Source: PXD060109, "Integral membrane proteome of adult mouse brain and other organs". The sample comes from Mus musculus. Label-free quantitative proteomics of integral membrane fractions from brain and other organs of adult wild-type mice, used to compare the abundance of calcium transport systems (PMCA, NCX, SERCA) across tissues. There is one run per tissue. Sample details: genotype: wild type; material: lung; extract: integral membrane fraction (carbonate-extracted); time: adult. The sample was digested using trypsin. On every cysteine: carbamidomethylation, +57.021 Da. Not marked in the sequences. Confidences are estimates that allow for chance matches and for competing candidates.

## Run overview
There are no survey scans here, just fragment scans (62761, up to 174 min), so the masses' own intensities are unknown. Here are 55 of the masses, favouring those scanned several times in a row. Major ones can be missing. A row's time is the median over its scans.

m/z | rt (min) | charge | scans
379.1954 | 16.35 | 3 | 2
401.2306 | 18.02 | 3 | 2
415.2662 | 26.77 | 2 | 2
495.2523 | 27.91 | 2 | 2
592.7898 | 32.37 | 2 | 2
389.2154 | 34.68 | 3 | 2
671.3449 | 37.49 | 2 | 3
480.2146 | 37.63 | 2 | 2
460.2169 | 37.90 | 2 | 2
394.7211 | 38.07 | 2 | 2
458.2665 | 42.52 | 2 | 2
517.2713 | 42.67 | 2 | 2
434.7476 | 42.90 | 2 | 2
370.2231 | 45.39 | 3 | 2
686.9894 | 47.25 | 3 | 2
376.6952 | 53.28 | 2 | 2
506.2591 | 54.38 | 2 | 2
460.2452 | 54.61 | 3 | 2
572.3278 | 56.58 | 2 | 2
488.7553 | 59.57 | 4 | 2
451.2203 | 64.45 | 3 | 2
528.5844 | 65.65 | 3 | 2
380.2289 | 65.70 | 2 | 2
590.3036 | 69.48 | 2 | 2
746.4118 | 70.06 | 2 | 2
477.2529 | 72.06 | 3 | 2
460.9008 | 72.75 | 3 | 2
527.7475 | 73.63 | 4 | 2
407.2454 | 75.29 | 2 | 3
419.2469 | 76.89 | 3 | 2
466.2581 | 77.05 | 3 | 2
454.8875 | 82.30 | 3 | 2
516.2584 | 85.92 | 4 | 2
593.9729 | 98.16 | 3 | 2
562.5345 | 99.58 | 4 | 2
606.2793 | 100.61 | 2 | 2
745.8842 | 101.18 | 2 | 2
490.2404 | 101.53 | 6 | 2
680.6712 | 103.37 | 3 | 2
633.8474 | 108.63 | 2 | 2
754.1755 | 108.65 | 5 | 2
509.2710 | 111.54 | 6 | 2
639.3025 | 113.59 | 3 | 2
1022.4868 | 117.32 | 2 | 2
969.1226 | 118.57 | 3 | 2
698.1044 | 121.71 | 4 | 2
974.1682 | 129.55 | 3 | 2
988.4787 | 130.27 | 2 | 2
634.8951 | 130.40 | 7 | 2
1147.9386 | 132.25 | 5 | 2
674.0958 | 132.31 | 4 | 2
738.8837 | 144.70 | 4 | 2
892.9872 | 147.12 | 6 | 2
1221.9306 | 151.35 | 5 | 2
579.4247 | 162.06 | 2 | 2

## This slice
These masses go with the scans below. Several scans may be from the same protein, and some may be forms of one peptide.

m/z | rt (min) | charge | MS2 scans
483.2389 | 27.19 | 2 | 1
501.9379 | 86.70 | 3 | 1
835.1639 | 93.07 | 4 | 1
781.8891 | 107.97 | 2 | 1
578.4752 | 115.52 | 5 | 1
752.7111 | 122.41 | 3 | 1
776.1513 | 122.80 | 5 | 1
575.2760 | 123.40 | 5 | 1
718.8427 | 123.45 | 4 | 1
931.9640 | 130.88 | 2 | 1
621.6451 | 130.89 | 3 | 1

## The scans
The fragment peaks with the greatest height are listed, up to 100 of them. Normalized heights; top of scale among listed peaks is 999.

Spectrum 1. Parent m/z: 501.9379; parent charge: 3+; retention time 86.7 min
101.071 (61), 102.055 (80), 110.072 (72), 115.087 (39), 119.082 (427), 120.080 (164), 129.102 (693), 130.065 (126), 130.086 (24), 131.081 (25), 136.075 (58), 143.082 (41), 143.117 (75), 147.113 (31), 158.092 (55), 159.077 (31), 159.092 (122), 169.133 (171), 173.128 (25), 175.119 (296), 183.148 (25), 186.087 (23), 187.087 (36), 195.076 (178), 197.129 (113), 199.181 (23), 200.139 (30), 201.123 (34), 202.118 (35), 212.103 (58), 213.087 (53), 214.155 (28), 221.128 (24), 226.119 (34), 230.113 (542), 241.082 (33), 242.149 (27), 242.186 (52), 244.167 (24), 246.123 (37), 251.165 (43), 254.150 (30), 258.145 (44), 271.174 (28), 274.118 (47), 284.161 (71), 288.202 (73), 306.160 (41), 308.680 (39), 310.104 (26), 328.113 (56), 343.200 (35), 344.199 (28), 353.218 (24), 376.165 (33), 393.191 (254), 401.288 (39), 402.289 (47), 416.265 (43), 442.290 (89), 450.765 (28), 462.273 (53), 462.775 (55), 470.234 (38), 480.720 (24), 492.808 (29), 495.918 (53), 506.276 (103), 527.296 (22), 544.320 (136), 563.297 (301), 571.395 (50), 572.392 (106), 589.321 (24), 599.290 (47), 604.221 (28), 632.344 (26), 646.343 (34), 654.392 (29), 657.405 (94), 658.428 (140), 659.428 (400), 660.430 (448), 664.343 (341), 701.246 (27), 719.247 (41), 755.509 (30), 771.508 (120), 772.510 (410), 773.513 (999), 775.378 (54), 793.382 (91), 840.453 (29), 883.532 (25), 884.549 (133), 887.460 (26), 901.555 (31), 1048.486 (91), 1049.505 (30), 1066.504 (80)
Putative peptide: IKPVSWETGISMR - very high, 99%
Annotation:
102.06 → Imm-E
158.09 → y1-NH3
159.09 → Imm-W
175.12 → y1
242.19 → b2
306.16 → y2
376.17 → y3-NH3
393.19 → y3
506.28 → y4
563.30 → y5
646.34 → y6-H2O
664.34 → y6
775.38 → y7-H2O
793.38 → y7
840.45 → b7
1048.49 → y9-H2O
1066.50 → y9
Looks chimeric with: TQLSAVLLR, 2+, precursor 500.81. Ions: b2 230.11, y2 288.20, b3 343.20, y3 401.29, y5 571.40, y6 658.43, y7 771.51

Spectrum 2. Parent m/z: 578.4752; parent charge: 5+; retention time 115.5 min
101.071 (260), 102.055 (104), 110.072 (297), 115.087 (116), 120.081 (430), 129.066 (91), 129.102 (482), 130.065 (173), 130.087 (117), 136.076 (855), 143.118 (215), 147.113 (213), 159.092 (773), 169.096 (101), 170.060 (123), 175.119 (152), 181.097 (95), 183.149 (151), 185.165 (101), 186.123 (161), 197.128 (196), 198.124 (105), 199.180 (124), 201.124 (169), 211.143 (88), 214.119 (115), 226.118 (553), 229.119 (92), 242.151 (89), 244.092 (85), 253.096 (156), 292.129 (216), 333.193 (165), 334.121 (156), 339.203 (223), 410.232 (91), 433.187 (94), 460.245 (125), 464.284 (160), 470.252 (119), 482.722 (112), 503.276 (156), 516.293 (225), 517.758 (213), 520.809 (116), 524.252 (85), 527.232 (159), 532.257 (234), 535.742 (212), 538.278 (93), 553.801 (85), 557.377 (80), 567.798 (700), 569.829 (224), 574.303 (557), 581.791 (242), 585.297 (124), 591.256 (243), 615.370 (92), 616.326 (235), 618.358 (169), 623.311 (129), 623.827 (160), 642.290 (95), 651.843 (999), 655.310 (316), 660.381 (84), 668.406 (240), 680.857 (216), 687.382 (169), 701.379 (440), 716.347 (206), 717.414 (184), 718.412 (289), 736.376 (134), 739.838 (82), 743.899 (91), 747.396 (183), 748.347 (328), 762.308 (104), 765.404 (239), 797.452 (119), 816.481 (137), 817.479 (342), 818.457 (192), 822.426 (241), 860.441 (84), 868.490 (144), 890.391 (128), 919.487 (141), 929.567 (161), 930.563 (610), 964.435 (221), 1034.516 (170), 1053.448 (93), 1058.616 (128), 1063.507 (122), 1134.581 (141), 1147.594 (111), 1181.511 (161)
Putative peptide: YQKPEEYDQLVWM(+15.99)VVGHQGDHWK - very high, 99%
Annotation:
101.07 → Imm-Q
102.06 → Imm-E
110.07 → Imm-H
129.10 → y1-H2O
130.09 → y1-NH3
136.08 → Imm-Y
147.11 → y1
159.09 → Imm-W
292.13 → b2
333.19 → y2
433.19 → int. VWM(+15.99)
470.25 → y3
482.72 → y8++
527.23 → b8++
532.26 → y9++
581.79 → y10++
591.26 → b9++
623.31 → y11-CH4SO++
655.31 → y11++
716.35 → y12-CH4SO++
739.84 → y12-NH3++
748.35 → y12++
890.39 → y7-NH3
964.44 → y8
1053.45 → b8
1063.51 → y9
1181.51 → b9
Looks chimeric with: RLEGELVAHEPAVQNVLDTAESLRDK, 5+, precursor 578.71. Ions: b5 585.30, y5 618.36, y6 747.40, b7 797.45, b8 868.49, y8 919.49, y9 1034.52, y10 1147.59

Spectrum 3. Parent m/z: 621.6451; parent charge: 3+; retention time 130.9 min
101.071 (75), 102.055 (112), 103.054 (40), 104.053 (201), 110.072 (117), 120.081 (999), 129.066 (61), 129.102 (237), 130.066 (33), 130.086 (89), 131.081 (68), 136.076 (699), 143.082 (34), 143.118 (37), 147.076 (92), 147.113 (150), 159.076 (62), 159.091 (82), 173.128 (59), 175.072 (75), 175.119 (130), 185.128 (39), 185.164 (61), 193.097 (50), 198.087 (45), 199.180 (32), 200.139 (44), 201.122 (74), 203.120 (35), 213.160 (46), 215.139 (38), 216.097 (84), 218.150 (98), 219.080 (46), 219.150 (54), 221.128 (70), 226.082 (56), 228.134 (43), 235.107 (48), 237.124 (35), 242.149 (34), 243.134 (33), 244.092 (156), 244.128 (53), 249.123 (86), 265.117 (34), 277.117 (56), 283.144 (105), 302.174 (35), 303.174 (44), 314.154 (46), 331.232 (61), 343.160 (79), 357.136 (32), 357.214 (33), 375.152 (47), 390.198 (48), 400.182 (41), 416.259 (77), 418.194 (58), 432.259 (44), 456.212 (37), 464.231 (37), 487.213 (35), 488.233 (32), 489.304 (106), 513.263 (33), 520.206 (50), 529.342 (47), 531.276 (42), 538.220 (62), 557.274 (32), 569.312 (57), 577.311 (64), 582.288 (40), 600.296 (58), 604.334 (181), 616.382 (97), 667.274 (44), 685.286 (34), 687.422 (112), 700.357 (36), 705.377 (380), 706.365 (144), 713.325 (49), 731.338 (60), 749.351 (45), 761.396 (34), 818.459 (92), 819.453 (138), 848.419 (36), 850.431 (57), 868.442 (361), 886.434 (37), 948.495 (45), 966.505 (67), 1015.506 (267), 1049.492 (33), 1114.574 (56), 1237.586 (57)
Putative peptide: SSSGVLSMVFYTDSAIAK - very high, 99%
Annotation:
104.05 → Imm-M
120.08 → Imm-F
129.10 → y1-H2O
130.09 → y1-NH3
131.08 → int. SA-CO
136.08 → Imm-Y
147.08 → a2
147.11 → y1
159.08 → int. SA
175.07 → b2
185.13 → int. AI
185.16 → int. VL-CO
200.14 → y2-H2O
201.12 → y2-NH3
213.16 → int. VL
218.15 → y2
219.08 → int. SM
237.12 → int. YT-CO
244.09 → b3-H2O
244.13 → int. SGV
265.12 → int. YT
331.23 → y3
357.21 → int. SGVL
375.15 → int. TDSA
390.20 → a5
400.18 → b5-H2O
418.19 → b5
489.30 → y5
513.26 → b6-H2O
531.28 → b6
600.30 → b7-H2O
604.33 → y6
705.38 → y7
731.34 → b8-H2O
749.35 → b8
848.42 → b9
850.43 → y8-H2O
868.44 → y8
1015.51 → y9
1114.57 → y10

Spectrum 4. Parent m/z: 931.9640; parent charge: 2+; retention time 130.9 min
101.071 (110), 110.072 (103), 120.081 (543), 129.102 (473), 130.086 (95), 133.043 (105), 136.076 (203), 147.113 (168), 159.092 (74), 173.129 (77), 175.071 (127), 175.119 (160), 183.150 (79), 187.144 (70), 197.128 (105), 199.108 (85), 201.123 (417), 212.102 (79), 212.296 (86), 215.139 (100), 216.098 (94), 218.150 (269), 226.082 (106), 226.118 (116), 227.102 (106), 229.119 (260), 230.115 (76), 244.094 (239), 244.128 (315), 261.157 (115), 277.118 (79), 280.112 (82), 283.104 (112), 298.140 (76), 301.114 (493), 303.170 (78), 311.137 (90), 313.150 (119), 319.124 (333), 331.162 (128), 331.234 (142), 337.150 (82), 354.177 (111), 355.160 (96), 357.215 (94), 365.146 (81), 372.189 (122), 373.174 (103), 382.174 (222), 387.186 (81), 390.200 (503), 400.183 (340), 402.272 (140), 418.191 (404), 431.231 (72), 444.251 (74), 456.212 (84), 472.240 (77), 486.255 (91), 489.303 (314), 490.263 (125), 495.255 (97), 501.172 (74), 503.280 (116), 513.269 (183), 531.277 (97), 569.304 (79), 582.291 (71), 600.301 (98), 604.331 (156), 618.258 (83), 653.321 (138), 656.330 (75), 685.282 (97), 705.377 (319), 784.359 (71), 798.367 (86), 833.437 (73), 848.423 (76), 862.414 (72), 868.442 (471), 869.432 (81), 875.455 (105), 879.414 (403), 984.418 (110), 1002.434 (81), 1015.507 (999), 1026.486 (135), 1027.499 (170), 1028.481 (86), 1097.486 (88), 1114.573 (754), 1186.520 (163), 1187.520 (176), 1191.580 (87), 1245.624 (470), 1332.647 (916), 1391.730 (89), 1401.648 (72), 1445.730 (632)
Same neutral mass as scan 3, at another charge and at about the same time. Shared peaks include that scan's y2, y3, y5, y6, y7, y8, y9 and y10.
Putative peptide: SSSGVLSMVFYTDSAIAK - very high, 99%
Annotation:
120.08 → Imm-F
129.10 → y1-H2O
130.09 → y1-NH3
136.08 → Imm-Y
147.11 → y1
175.07 → b2
201.12 → y2-NH3
218.15 → y2
226.12 → int. SGV-H2O
244.09 → b3-H2O
244.13 → int. SGV
301.11 → b4-H2O
311.14 → int. FY
319.12 → b4
331.16 → int. SSGV
331.23 → y3
357.22 → int. SGVL
387.19 → int. DSAI
390.20 → a5
400.18 → b5-H2O
402.27 → y4
418.19 → b5
431.23 → int. VLSM
489.30 → y5
503.28 → a6
513.27 → b6-H2O
531.28 → b6
600.30 → b7-H2O
604.33 → y6
705.38 → y7
848.42 → b9
868.44 → y8
1015.51 → y9
1114.57 → y10
1245.62 → y11
1332.65 → y12
1445.73 → y13

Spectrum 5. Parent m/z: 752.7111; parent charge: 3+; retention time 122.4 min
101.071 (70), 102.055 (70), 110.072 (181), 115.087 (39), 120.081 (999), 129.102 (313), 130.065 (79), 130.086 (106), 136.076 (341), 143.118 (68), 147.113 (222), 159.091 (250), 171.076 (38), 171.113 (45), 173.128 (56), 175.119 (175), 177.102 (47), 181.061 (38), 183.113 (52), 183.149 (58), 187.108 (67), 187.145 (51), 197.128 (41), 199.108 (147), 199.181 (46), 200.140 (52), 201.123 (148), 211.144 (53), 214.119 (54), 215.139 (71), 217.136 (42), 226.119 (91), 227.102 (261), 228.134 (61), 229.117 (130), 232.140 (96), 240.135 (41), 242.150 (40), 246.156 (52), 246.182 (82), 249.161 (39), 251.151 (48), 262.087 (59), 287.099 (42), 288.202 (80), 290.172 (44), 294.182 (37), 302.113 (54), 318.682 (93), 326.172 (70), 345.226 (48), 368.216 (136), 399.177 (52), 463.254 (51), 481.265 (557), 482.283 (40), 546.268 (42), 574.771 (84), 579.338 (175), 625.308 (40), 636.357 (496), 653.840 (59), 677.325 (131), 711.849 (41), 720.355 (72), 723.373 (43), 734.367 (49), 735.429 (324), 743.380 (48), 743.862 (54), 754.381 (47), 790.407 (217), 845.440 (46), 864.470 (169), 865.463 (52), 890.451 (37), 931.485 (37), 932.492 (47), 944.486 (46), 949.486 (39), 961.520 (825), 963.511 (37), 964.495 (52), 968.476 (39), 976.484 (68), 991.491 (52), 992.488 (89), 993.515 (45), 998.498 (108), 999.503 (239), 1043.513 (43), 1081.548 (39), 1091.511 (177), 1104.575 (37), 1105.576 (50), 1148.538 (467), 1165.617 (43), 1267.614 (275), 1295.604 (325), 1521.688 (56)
Putative peptide: YDRLEIWDGFPEVGPHIGR - very high, 99%
Annotation:
102.06 → Imm-E
110.07 → Imm-H
120.08 → Imm-F
136.08 → Imm-Y
143.12 → int. IG-CO
159.09 → Imm-W
171.11 → int. IG
175.12 → y1
199.11 → int. PE-CO
201.12 → int. EV-CO
227.10 → int. PE
229.12 → int. EV
232.14 → y2
251.15 → int. HI
290.17 → y5++
302.11 → int. WD
318.68 → y6++
326.17 → int. PEV
345.23 → y3
368.22 → y7++
481.27 → y9++
482.28 → y4
546.27 → b8++
574.77 → b9++
579.34 → y5
636.36 → y6
677.33 → b5
735.43 → y7
790.41 → b6
864.47 → y8
944.49 → y9-NH3
961.52 → y9
976.48 → b7
1091.51 → b8
1148.54 → b9
1165.62 → y11
1267.61 → a10
1295.60 → b10
1521.69 → b12

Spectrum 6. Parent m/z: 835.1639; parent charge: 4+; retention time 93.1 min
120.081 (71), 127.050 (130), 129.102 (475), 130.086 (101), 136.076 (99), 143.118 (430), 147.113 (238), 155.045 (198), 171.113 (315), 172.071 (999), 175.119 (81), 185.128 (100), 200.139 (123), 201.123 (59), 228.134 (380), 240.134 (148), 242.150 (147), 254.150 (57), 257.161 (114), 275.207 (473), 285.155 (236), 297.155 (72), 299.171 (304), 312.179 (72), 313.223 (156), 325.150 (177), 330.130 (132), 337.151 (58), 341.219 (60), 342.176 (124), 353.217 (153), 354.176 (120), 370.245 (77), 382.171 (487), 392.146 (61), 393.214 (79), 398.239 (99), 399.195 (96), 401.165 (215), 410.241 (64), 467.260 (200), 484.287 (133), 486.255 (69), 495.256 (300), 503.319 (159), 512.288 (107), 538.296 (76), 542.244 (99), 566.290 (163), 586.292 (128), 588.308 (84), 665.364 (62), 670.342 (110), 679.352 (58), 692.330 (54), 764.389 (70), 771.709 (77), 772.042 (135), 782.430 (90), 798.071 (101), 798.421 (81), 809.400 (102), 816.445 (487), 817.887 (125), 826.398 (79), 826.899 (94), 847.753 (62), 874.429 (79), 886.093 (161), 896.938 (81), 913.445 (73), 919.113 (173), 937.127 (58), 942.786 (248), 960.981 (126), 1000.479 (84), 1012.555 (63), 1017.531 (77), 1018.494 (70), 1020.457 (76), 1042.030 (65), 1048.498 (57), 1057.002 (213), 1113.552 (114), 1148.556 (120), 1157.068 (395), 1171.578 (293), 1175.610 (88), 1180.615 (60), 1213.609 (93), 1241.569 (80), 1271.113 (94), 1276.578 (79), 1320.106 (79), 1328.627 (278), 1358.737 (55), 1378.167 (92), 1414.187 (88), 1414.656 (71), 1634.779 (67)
Putative peptide: GNLGGIAVDDISINNHISQEDCAKPTDLDKK - very high, 99%
Annotation:
129.10 → y1-H2O
130.09 → y1-NH3
143.12 → int. LG-CO
147.11 → y1
155.05 → b2-NH3
171.11 → int. LG
172.07 → b2
185.13 → int. IA
200.14 → int. AK
201.12 → int. IS
228.13 → int. NL
242.15 → int. GIA
257.16 → a3
275.21 → y2
285.16 → b3
299.17 → int. GGIA
325.15 → b4-NH3
330.13 → int. VDD
341.22 → int. LGGI
342.18 → b4
382.17 → b5-NH3
398.24 → int. AKPT
399.20 → b5
401.17 → int. AVDD
484.29 → a6
495.26 → b6-NH3
503.32 → y4
512.29 → b6
542.24 → int. PTDLD
566.29 → b7-NH3
588.31 → y10++
665.36 → b8-NH3
670.34 → int. PTDLDK
771.71 → y20+++
772.04 → y20+++ M+1
809.40 → y21+++
816.45 → y7
817.89 → y14++
847.75 → y22+++
874.43 → y15++
886.09 → y23+++
919.11 → y24+++
942.79 → y25+++
1018.49 → y28+++
1048.50 → y18-NH3++
1057.00 → y18++
1113.55 → y19++
1148.56 → y20-NH3++
1157.07 → y20++
1175.61 → y10
1213.61 → y21++
1271.11 → y22++
1320.11 → y23-NH3++
1328.63 → y23++
1378.17 → y24++
1634.78 → y14

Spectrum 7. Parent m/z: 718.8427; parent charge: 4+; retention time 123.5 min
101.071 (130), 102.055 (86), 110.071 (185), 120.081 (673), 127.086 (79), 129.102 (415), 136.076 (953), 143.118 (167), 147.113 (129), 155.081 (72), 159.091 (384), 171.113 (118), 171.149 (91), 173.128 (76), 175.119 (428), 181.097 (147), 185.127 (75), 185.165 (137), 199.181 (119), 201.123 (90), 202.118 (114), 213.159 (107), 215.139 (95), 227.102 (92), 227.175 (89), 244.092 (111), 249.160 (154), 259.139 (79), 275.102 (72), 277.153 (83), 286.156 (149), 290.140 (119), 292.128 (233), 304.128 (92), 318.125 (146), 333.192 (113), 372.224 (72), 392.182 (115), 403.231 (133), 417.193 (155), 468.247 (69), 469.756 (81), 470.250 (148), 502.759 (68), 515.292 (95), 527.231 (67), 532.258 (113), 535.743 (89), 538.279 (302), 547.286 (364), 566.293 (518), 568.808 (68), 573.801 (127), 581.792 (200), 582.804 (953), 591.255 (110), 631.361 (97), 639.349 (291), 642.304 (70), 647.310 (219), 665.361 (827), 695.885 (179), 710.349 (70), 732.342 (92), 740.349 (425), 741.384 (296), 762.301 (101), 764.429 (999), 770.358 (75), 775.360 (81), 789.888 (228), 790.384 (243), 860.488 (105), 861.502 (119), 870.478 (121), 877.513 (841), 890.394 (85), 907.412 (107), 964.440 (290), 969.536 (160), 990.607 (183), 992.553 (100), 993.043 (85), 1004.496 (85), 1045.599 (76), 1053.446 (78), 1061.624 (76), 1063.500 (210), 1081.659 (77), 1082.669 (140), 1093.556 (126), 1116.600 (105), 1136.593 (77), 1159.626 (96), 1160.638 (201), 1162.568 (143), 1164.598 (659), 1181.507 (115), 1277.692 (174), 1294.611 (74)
Compared with scan 2, the neutral mass is about 16.00 Da lighter. Recurring here: scan 2's b9++, y1, y2, y3, y8, y9, y9++ and y10++. Moved by the same mass, divided by the ion's charge: that scan's y11++ to 647.31, y12++ to 740.35.
Putative peptide: YQKPEEYDQLVWMVVGHQGDHWK - very high, 99%
Annotation:
101.07 → Imm-Q
102.06 → Imm-E
110.07 → Imm-H
129.10 → y1-H2O
136.08 → Imm-Y
147.11 → y1
159.09 → Imm-W
259.14 → b4++
275.10 → b2-NH3
292.13 → b2
333.19 → y2
417.19 → int. VWM
470.25 → y3
527.23 → b8++
532.26 → y9++
581.79 → y10++
591.26 → b9++
642.30 → y5
647.31 → y11++
740.35 → y12++
770.36 → y6
775.36 → b6
789.89 → y13++
790.38 → b12++
890.39 → y7-NH3
907.41 → y7
964.44 → y8
1053.45 → b8
1063.50 → y9
1162.57 → y10
1181.51 → b9
1294.61 → b10
Looks chimeric with: GITSRPEPPSAAILVVYLDR, 3+, precursor 718.74. Ions: b2 171.11, y1 175.12, y3 403.23, b5 515.29, y4 566.29, y5 665.36, b7 741.38, y6 764.43, y7 877.51, b11 1093.56, b12 1164.60

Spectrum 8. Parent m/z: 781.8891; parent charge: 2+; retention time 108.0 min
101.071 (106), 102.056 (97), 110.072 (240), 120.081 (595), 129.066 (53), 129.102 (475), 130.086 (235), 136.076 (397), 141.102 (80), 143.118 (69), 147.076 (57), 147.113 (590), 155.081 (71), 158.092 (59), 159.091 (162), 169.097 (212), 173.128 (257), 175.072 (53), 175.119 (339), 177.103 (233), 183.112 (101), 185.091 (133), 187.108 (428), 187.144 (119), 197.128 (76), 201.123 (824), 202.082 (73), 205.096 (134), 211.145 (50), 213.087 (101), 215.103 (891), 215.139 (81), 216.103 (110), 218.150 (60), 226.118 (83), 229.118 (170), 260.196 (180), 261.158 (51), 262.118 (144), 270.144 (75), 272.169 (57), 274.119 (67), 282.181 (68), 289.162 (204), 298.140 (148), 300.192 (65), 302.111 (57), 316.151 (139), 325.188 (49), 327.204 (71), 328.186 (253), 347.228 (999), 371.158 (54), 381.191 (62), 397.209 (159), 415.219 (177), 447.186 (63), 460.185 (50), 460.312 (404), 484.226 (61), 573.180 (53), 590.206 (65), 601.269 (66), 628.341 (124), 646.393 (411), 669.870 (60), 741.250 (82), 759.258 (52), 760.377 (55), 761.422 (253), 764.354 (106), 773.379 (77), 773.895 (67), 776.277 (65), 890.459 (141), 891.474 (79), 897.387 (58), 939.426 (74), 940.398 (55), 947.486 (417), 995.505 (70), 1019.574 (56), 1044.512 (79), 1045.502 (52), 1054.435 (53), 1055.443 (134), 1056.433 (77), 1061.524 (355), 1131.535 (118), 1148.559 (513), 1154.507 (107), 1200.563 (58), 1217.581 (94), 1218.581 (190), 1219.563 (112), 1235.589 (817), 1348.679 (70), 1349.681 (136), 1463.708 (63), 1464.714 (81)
Putative peptide: VDISSNGEDWISLK - very high, 99%
Annotation:
102.06 → Imm-E
129.10 → y1-H2O
130.09 → y1-NH3
147.08 → int. SS-CO
147.11 → y1
159.09 → Imm-W
173.13 → int. IS-CO
175.07 → int. SS
183.11 → int. IS-H2O
187.11 → a2
201.12 → int. IS
202.08 → int. SN
215.10 → b2
229.12 → int. DI
260.20 → y2
274.12 → int. DW-CO
298.14 → int. DIS-H2O
300.19 → a3
302.11 → int. DW
316.15 → int. DIS
328.19 → b3
347.23 → y3
397.21 → b4-H2O
415.22 → b4
460.31 → y4
646.39 → y5
761.42 → y6
773.38 → parent-NH3++
890.46 → y7
947.49 → y8
1061.52 → y9
1131.54 → y10-NH3
1148.56 → y10
1217.58 → y11-H2O
1235.59 → y11
1348.68 → y12
1463.71 → y13
1464.71 → y13 M+1

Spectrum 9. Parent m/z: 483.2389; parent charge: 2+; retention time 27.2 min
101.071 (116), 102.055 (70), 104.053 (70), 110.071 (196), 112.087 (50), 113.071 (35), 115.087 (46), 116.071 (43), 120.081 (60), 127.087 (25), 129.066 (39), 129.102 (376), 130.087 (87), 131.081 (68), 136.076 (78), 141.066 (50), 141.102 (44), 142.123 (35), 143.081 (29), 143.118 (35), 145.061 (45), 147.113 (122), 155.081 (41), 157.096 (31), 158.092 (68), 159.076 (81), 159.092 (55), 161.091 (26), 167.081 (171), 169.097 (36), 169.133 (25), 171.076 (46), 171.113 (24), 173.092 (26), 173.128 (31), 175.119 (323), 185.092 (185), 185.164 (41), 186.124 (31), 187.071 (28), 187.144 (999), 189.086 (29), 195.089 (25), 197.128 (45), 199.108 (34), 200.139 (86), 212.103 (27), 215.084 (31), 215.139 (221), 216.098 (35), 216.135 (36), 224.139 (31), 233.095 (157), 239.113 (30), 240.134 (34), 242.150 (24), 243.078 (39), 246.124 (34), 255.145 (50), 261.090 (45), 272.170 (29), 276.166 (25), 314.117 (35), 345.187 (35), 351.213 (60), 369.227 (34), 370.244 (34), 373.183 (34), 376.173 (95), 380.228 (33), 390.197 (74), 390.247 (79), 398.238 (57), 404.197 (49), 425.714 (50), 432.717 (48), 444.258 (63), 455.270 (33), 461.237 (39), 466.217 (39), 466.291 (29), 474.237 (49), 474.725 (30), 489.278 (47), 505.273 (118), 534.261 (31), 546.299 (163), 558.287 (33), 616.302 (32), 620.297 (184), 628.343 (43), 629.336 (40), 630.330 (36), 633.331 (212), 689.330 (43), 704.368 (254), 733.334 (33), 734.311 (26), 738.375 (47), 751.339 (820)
Putative peptide: TIMDDSKR - very high, 99%
Annotation:
104.05 → Imm-M
112.09 → Imm-R-NH3
158.09 → y1-NH3
175.12 → y1
187.14 → a2
197.13 → b2-H2O
215.14 → b2
376.17 → y6++
390.25 → y3
432.72 → y7++
474.24 → parent-H2O++
474.73 → parent-NH3++
505.27 → y4
620.30 → y5
733.33 → y6-H2O
734.31 → y6-NH3
751.34 → y6
Looks chimeric with: EMASGVNTR, 2+, precursor 482.73. Ions: b2 261.09, y2 276.17, y4 489.28, y5 546.30, y6 633.33, y7 704.37

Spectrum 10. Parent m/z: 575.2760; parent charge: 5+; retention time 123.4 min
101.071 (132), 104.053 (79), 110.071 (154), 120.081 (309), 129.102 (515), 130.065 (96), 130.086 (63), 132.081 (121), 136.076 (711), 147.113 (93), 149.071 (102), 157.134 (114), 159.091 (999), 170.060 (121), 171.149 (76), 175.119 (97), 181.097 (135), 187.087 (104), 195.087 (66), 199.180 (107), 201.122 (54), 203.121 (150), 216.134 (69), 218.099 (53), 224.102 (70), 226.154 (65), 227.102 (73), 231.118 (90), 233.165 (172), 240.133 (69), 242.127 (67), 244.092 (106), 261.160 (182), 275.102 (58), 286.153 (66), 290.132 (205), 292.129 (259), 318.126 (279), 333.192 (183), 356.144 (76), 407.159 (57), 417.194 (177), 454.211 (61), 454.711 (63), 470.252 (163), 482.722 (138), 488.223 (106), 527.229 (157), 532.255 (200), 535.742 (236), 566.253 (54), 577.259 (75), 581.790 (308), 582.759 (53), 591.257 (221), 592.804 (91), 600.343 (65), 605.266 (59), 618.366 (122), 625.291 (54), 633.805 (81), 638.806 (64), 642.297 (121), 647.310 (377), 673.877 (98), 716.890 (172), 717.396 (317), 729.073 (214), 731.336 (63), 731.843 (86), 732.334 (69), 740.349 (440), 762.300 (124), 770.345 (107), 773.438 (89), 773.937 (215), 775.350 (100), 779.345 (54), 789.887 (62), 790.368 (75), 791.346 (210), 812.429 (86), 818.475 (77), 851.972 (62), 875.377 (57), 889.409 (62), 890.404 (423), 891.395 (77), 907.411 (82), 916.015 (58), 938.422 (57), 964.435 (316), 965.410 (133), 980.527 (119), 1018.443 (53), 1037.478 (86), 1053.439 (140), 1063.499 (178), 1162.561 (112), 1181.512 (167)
Same neutral mass as scan 7, in a different charge state and at about the same time. Shared peaks include that scan's y8, y9, y9++, y10, y10++, y11++, y12++ and y13++.
Putative peptide: YQKPEEYDQLVWMVVGHQGDHWK - very high, 99%
Annotation:
101.07 → Imm-Q
104.05 → Imm-M
110.07 → Imm-H
129.10 → y1-H2O
130.09 → y1-NH3
136.08 → Imm-Y
147.11 → y1
159.09 → Imm-W
195.09 → int. GH
226.15 → int. KP
227.10 → int. PE
244.09 → int. DQ
275.10 → b2-NH3
286.15 → int. VW
290.13 → int. WM-CO
292.13 → b2
318.13 → int. WM
333.19 → y2
356.14 → int. PEE
417.19 → int. VWM
454.21 → y7++
454.71 → y7++ M+1
470.25 → y3
482.72 → y8++
527.23 → b8++
532.26 → y9++
581.79 → y10++
591.26 → b9++
642.30 → y5
647.31 → y11++
731.34 → y12-H2O++
731.84 → y12-NH3++
740.35 → y12++
789.89 → y13++
790.37 → b12++
889.41 → y7-H2O
907.41 → y7
938.42 → b7
964.44 → y8
1053.44 → b8
1063.50 → y9
1162.56 → y10
1181.51 → b9

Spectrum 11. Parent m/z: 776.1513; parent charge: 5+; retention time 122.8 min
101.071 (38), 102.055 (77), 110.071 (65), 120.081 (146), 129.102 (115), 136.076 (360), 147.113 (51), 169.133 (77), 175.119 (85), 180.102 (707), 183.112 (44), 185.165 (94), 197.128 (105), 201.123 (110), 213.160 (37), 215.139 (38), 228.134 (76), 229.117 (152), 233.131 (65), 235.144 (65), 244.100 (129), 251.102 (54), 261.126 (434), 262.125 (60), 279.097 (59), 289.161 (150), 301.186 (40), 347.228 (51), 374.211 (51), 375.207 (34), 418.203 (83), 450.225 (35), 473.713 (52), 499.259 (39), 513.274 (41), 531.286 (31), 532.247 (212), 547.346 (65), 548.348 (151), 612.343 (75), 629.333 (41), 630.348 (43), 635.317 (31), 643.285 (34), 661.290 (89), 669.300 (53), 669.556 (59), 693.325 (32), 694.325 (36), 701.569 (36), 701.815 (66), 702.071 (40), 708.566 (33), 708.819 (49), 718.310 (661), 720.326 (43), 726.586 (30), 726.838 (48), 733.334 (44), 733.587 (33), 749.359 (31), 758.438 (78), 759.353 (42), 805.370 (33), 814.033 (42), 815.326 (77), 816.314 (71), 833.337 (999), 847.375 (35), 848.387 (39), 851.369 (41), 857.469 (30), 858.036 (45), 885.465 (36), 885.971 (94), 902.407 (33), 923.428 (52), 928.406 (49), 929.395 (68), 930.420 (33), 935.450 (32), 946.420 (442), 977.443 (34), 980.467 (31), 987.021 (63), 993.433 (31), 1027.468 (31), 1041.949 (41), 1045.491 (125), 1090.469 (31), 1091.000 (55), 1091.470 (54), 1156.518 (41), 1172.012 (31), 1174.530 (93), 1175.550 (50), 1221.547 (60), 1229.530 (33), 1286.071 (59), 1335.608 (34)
Putative peptide: IM(+15.99)INFNPHFDLEDRDCKYDYVEVIDGENEGGR via the M+1 peak - high, 85%
Annotation:
102.06 → Imm-E
110.07 → Imm-H
120.08 → Imm-F
136.08 → Imm-Y
175.12 → y1
185.17 → int. VI-CO
197.13 → b2-CH4SO
201.12 → int. DL-CO
213.16 → int. VI
228.13 → int. IN
229.12 → int. DL
233.13 → a2
251.10 → int. YD-CO
261.13 → b2
279.10 → int. YD
289.16 → y3
374.21 → b3
418.20 → y4
473.71 → y9++
532.25 → y5
635.32 → b5
643.29 → y6-H2O
661.29 → y6
718.31 → y7
749.36 → b6
814.03 → b19+++
815.33 → y8-H2O
816.31 → y8-NH3
833.34 → y8
928.41 → y9-H2O
929.40 → y9-NH3
946.42 → y9
977.44 → b23+++
993.43 → y17-NH3++
1027.47 → y10-H2O
1045.49 → y10
1156.52 → y11-H2O
1174.53 → y11

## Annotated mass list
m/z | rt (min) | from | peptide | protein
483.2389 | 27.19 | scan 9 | TIMDDSKR | Nrp1
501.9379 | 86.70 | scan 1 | IKPVSWETGISMR | Nrp1
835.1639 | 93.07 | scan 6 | GNLGGIAVDDISINNHISQEDCAKPTDLDKK | Nrp1
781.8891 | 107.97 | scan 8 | VDISSNGEDWISLK | Nrp1
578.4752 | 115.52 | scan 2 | YQKPEEYDQLVWM(+15.99)VVGHQGDHWK | Nrp1
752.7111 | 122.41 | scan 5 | YDRLEIWDGFPEVGPHIGR | Nrp1
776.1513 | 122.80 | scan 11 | IM(+15.99)INFNPHFDLEDRDCKYDYVEVIDGENEGGR via the M+1 peak | Nrp1
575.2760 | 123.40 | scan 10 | YQKPEEYDQLVWMVVGHQGDHWK | Nrp1
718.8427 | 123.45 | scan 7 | YQKPEEYDQLVWMVVGHQGDHWK | Nrp1
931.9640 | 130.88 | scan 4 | SSSGVLSMVFYTDSAIAK | Nrp1
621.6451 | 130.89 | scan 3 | SSSGVLSMVFYTDSAIAK | Nrp1

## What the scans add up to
- Scans 1, 2, 3, 4, 5, 6, 7, 8, 9, 10 and 11: 8 peptides of Neuropilin-1 (Nrp1, P97333). These scans cover residues 67-98, 208-226, 238-255, 360-373, 406-418, 528-535, 742-764 and 788-818 of its 923 residues.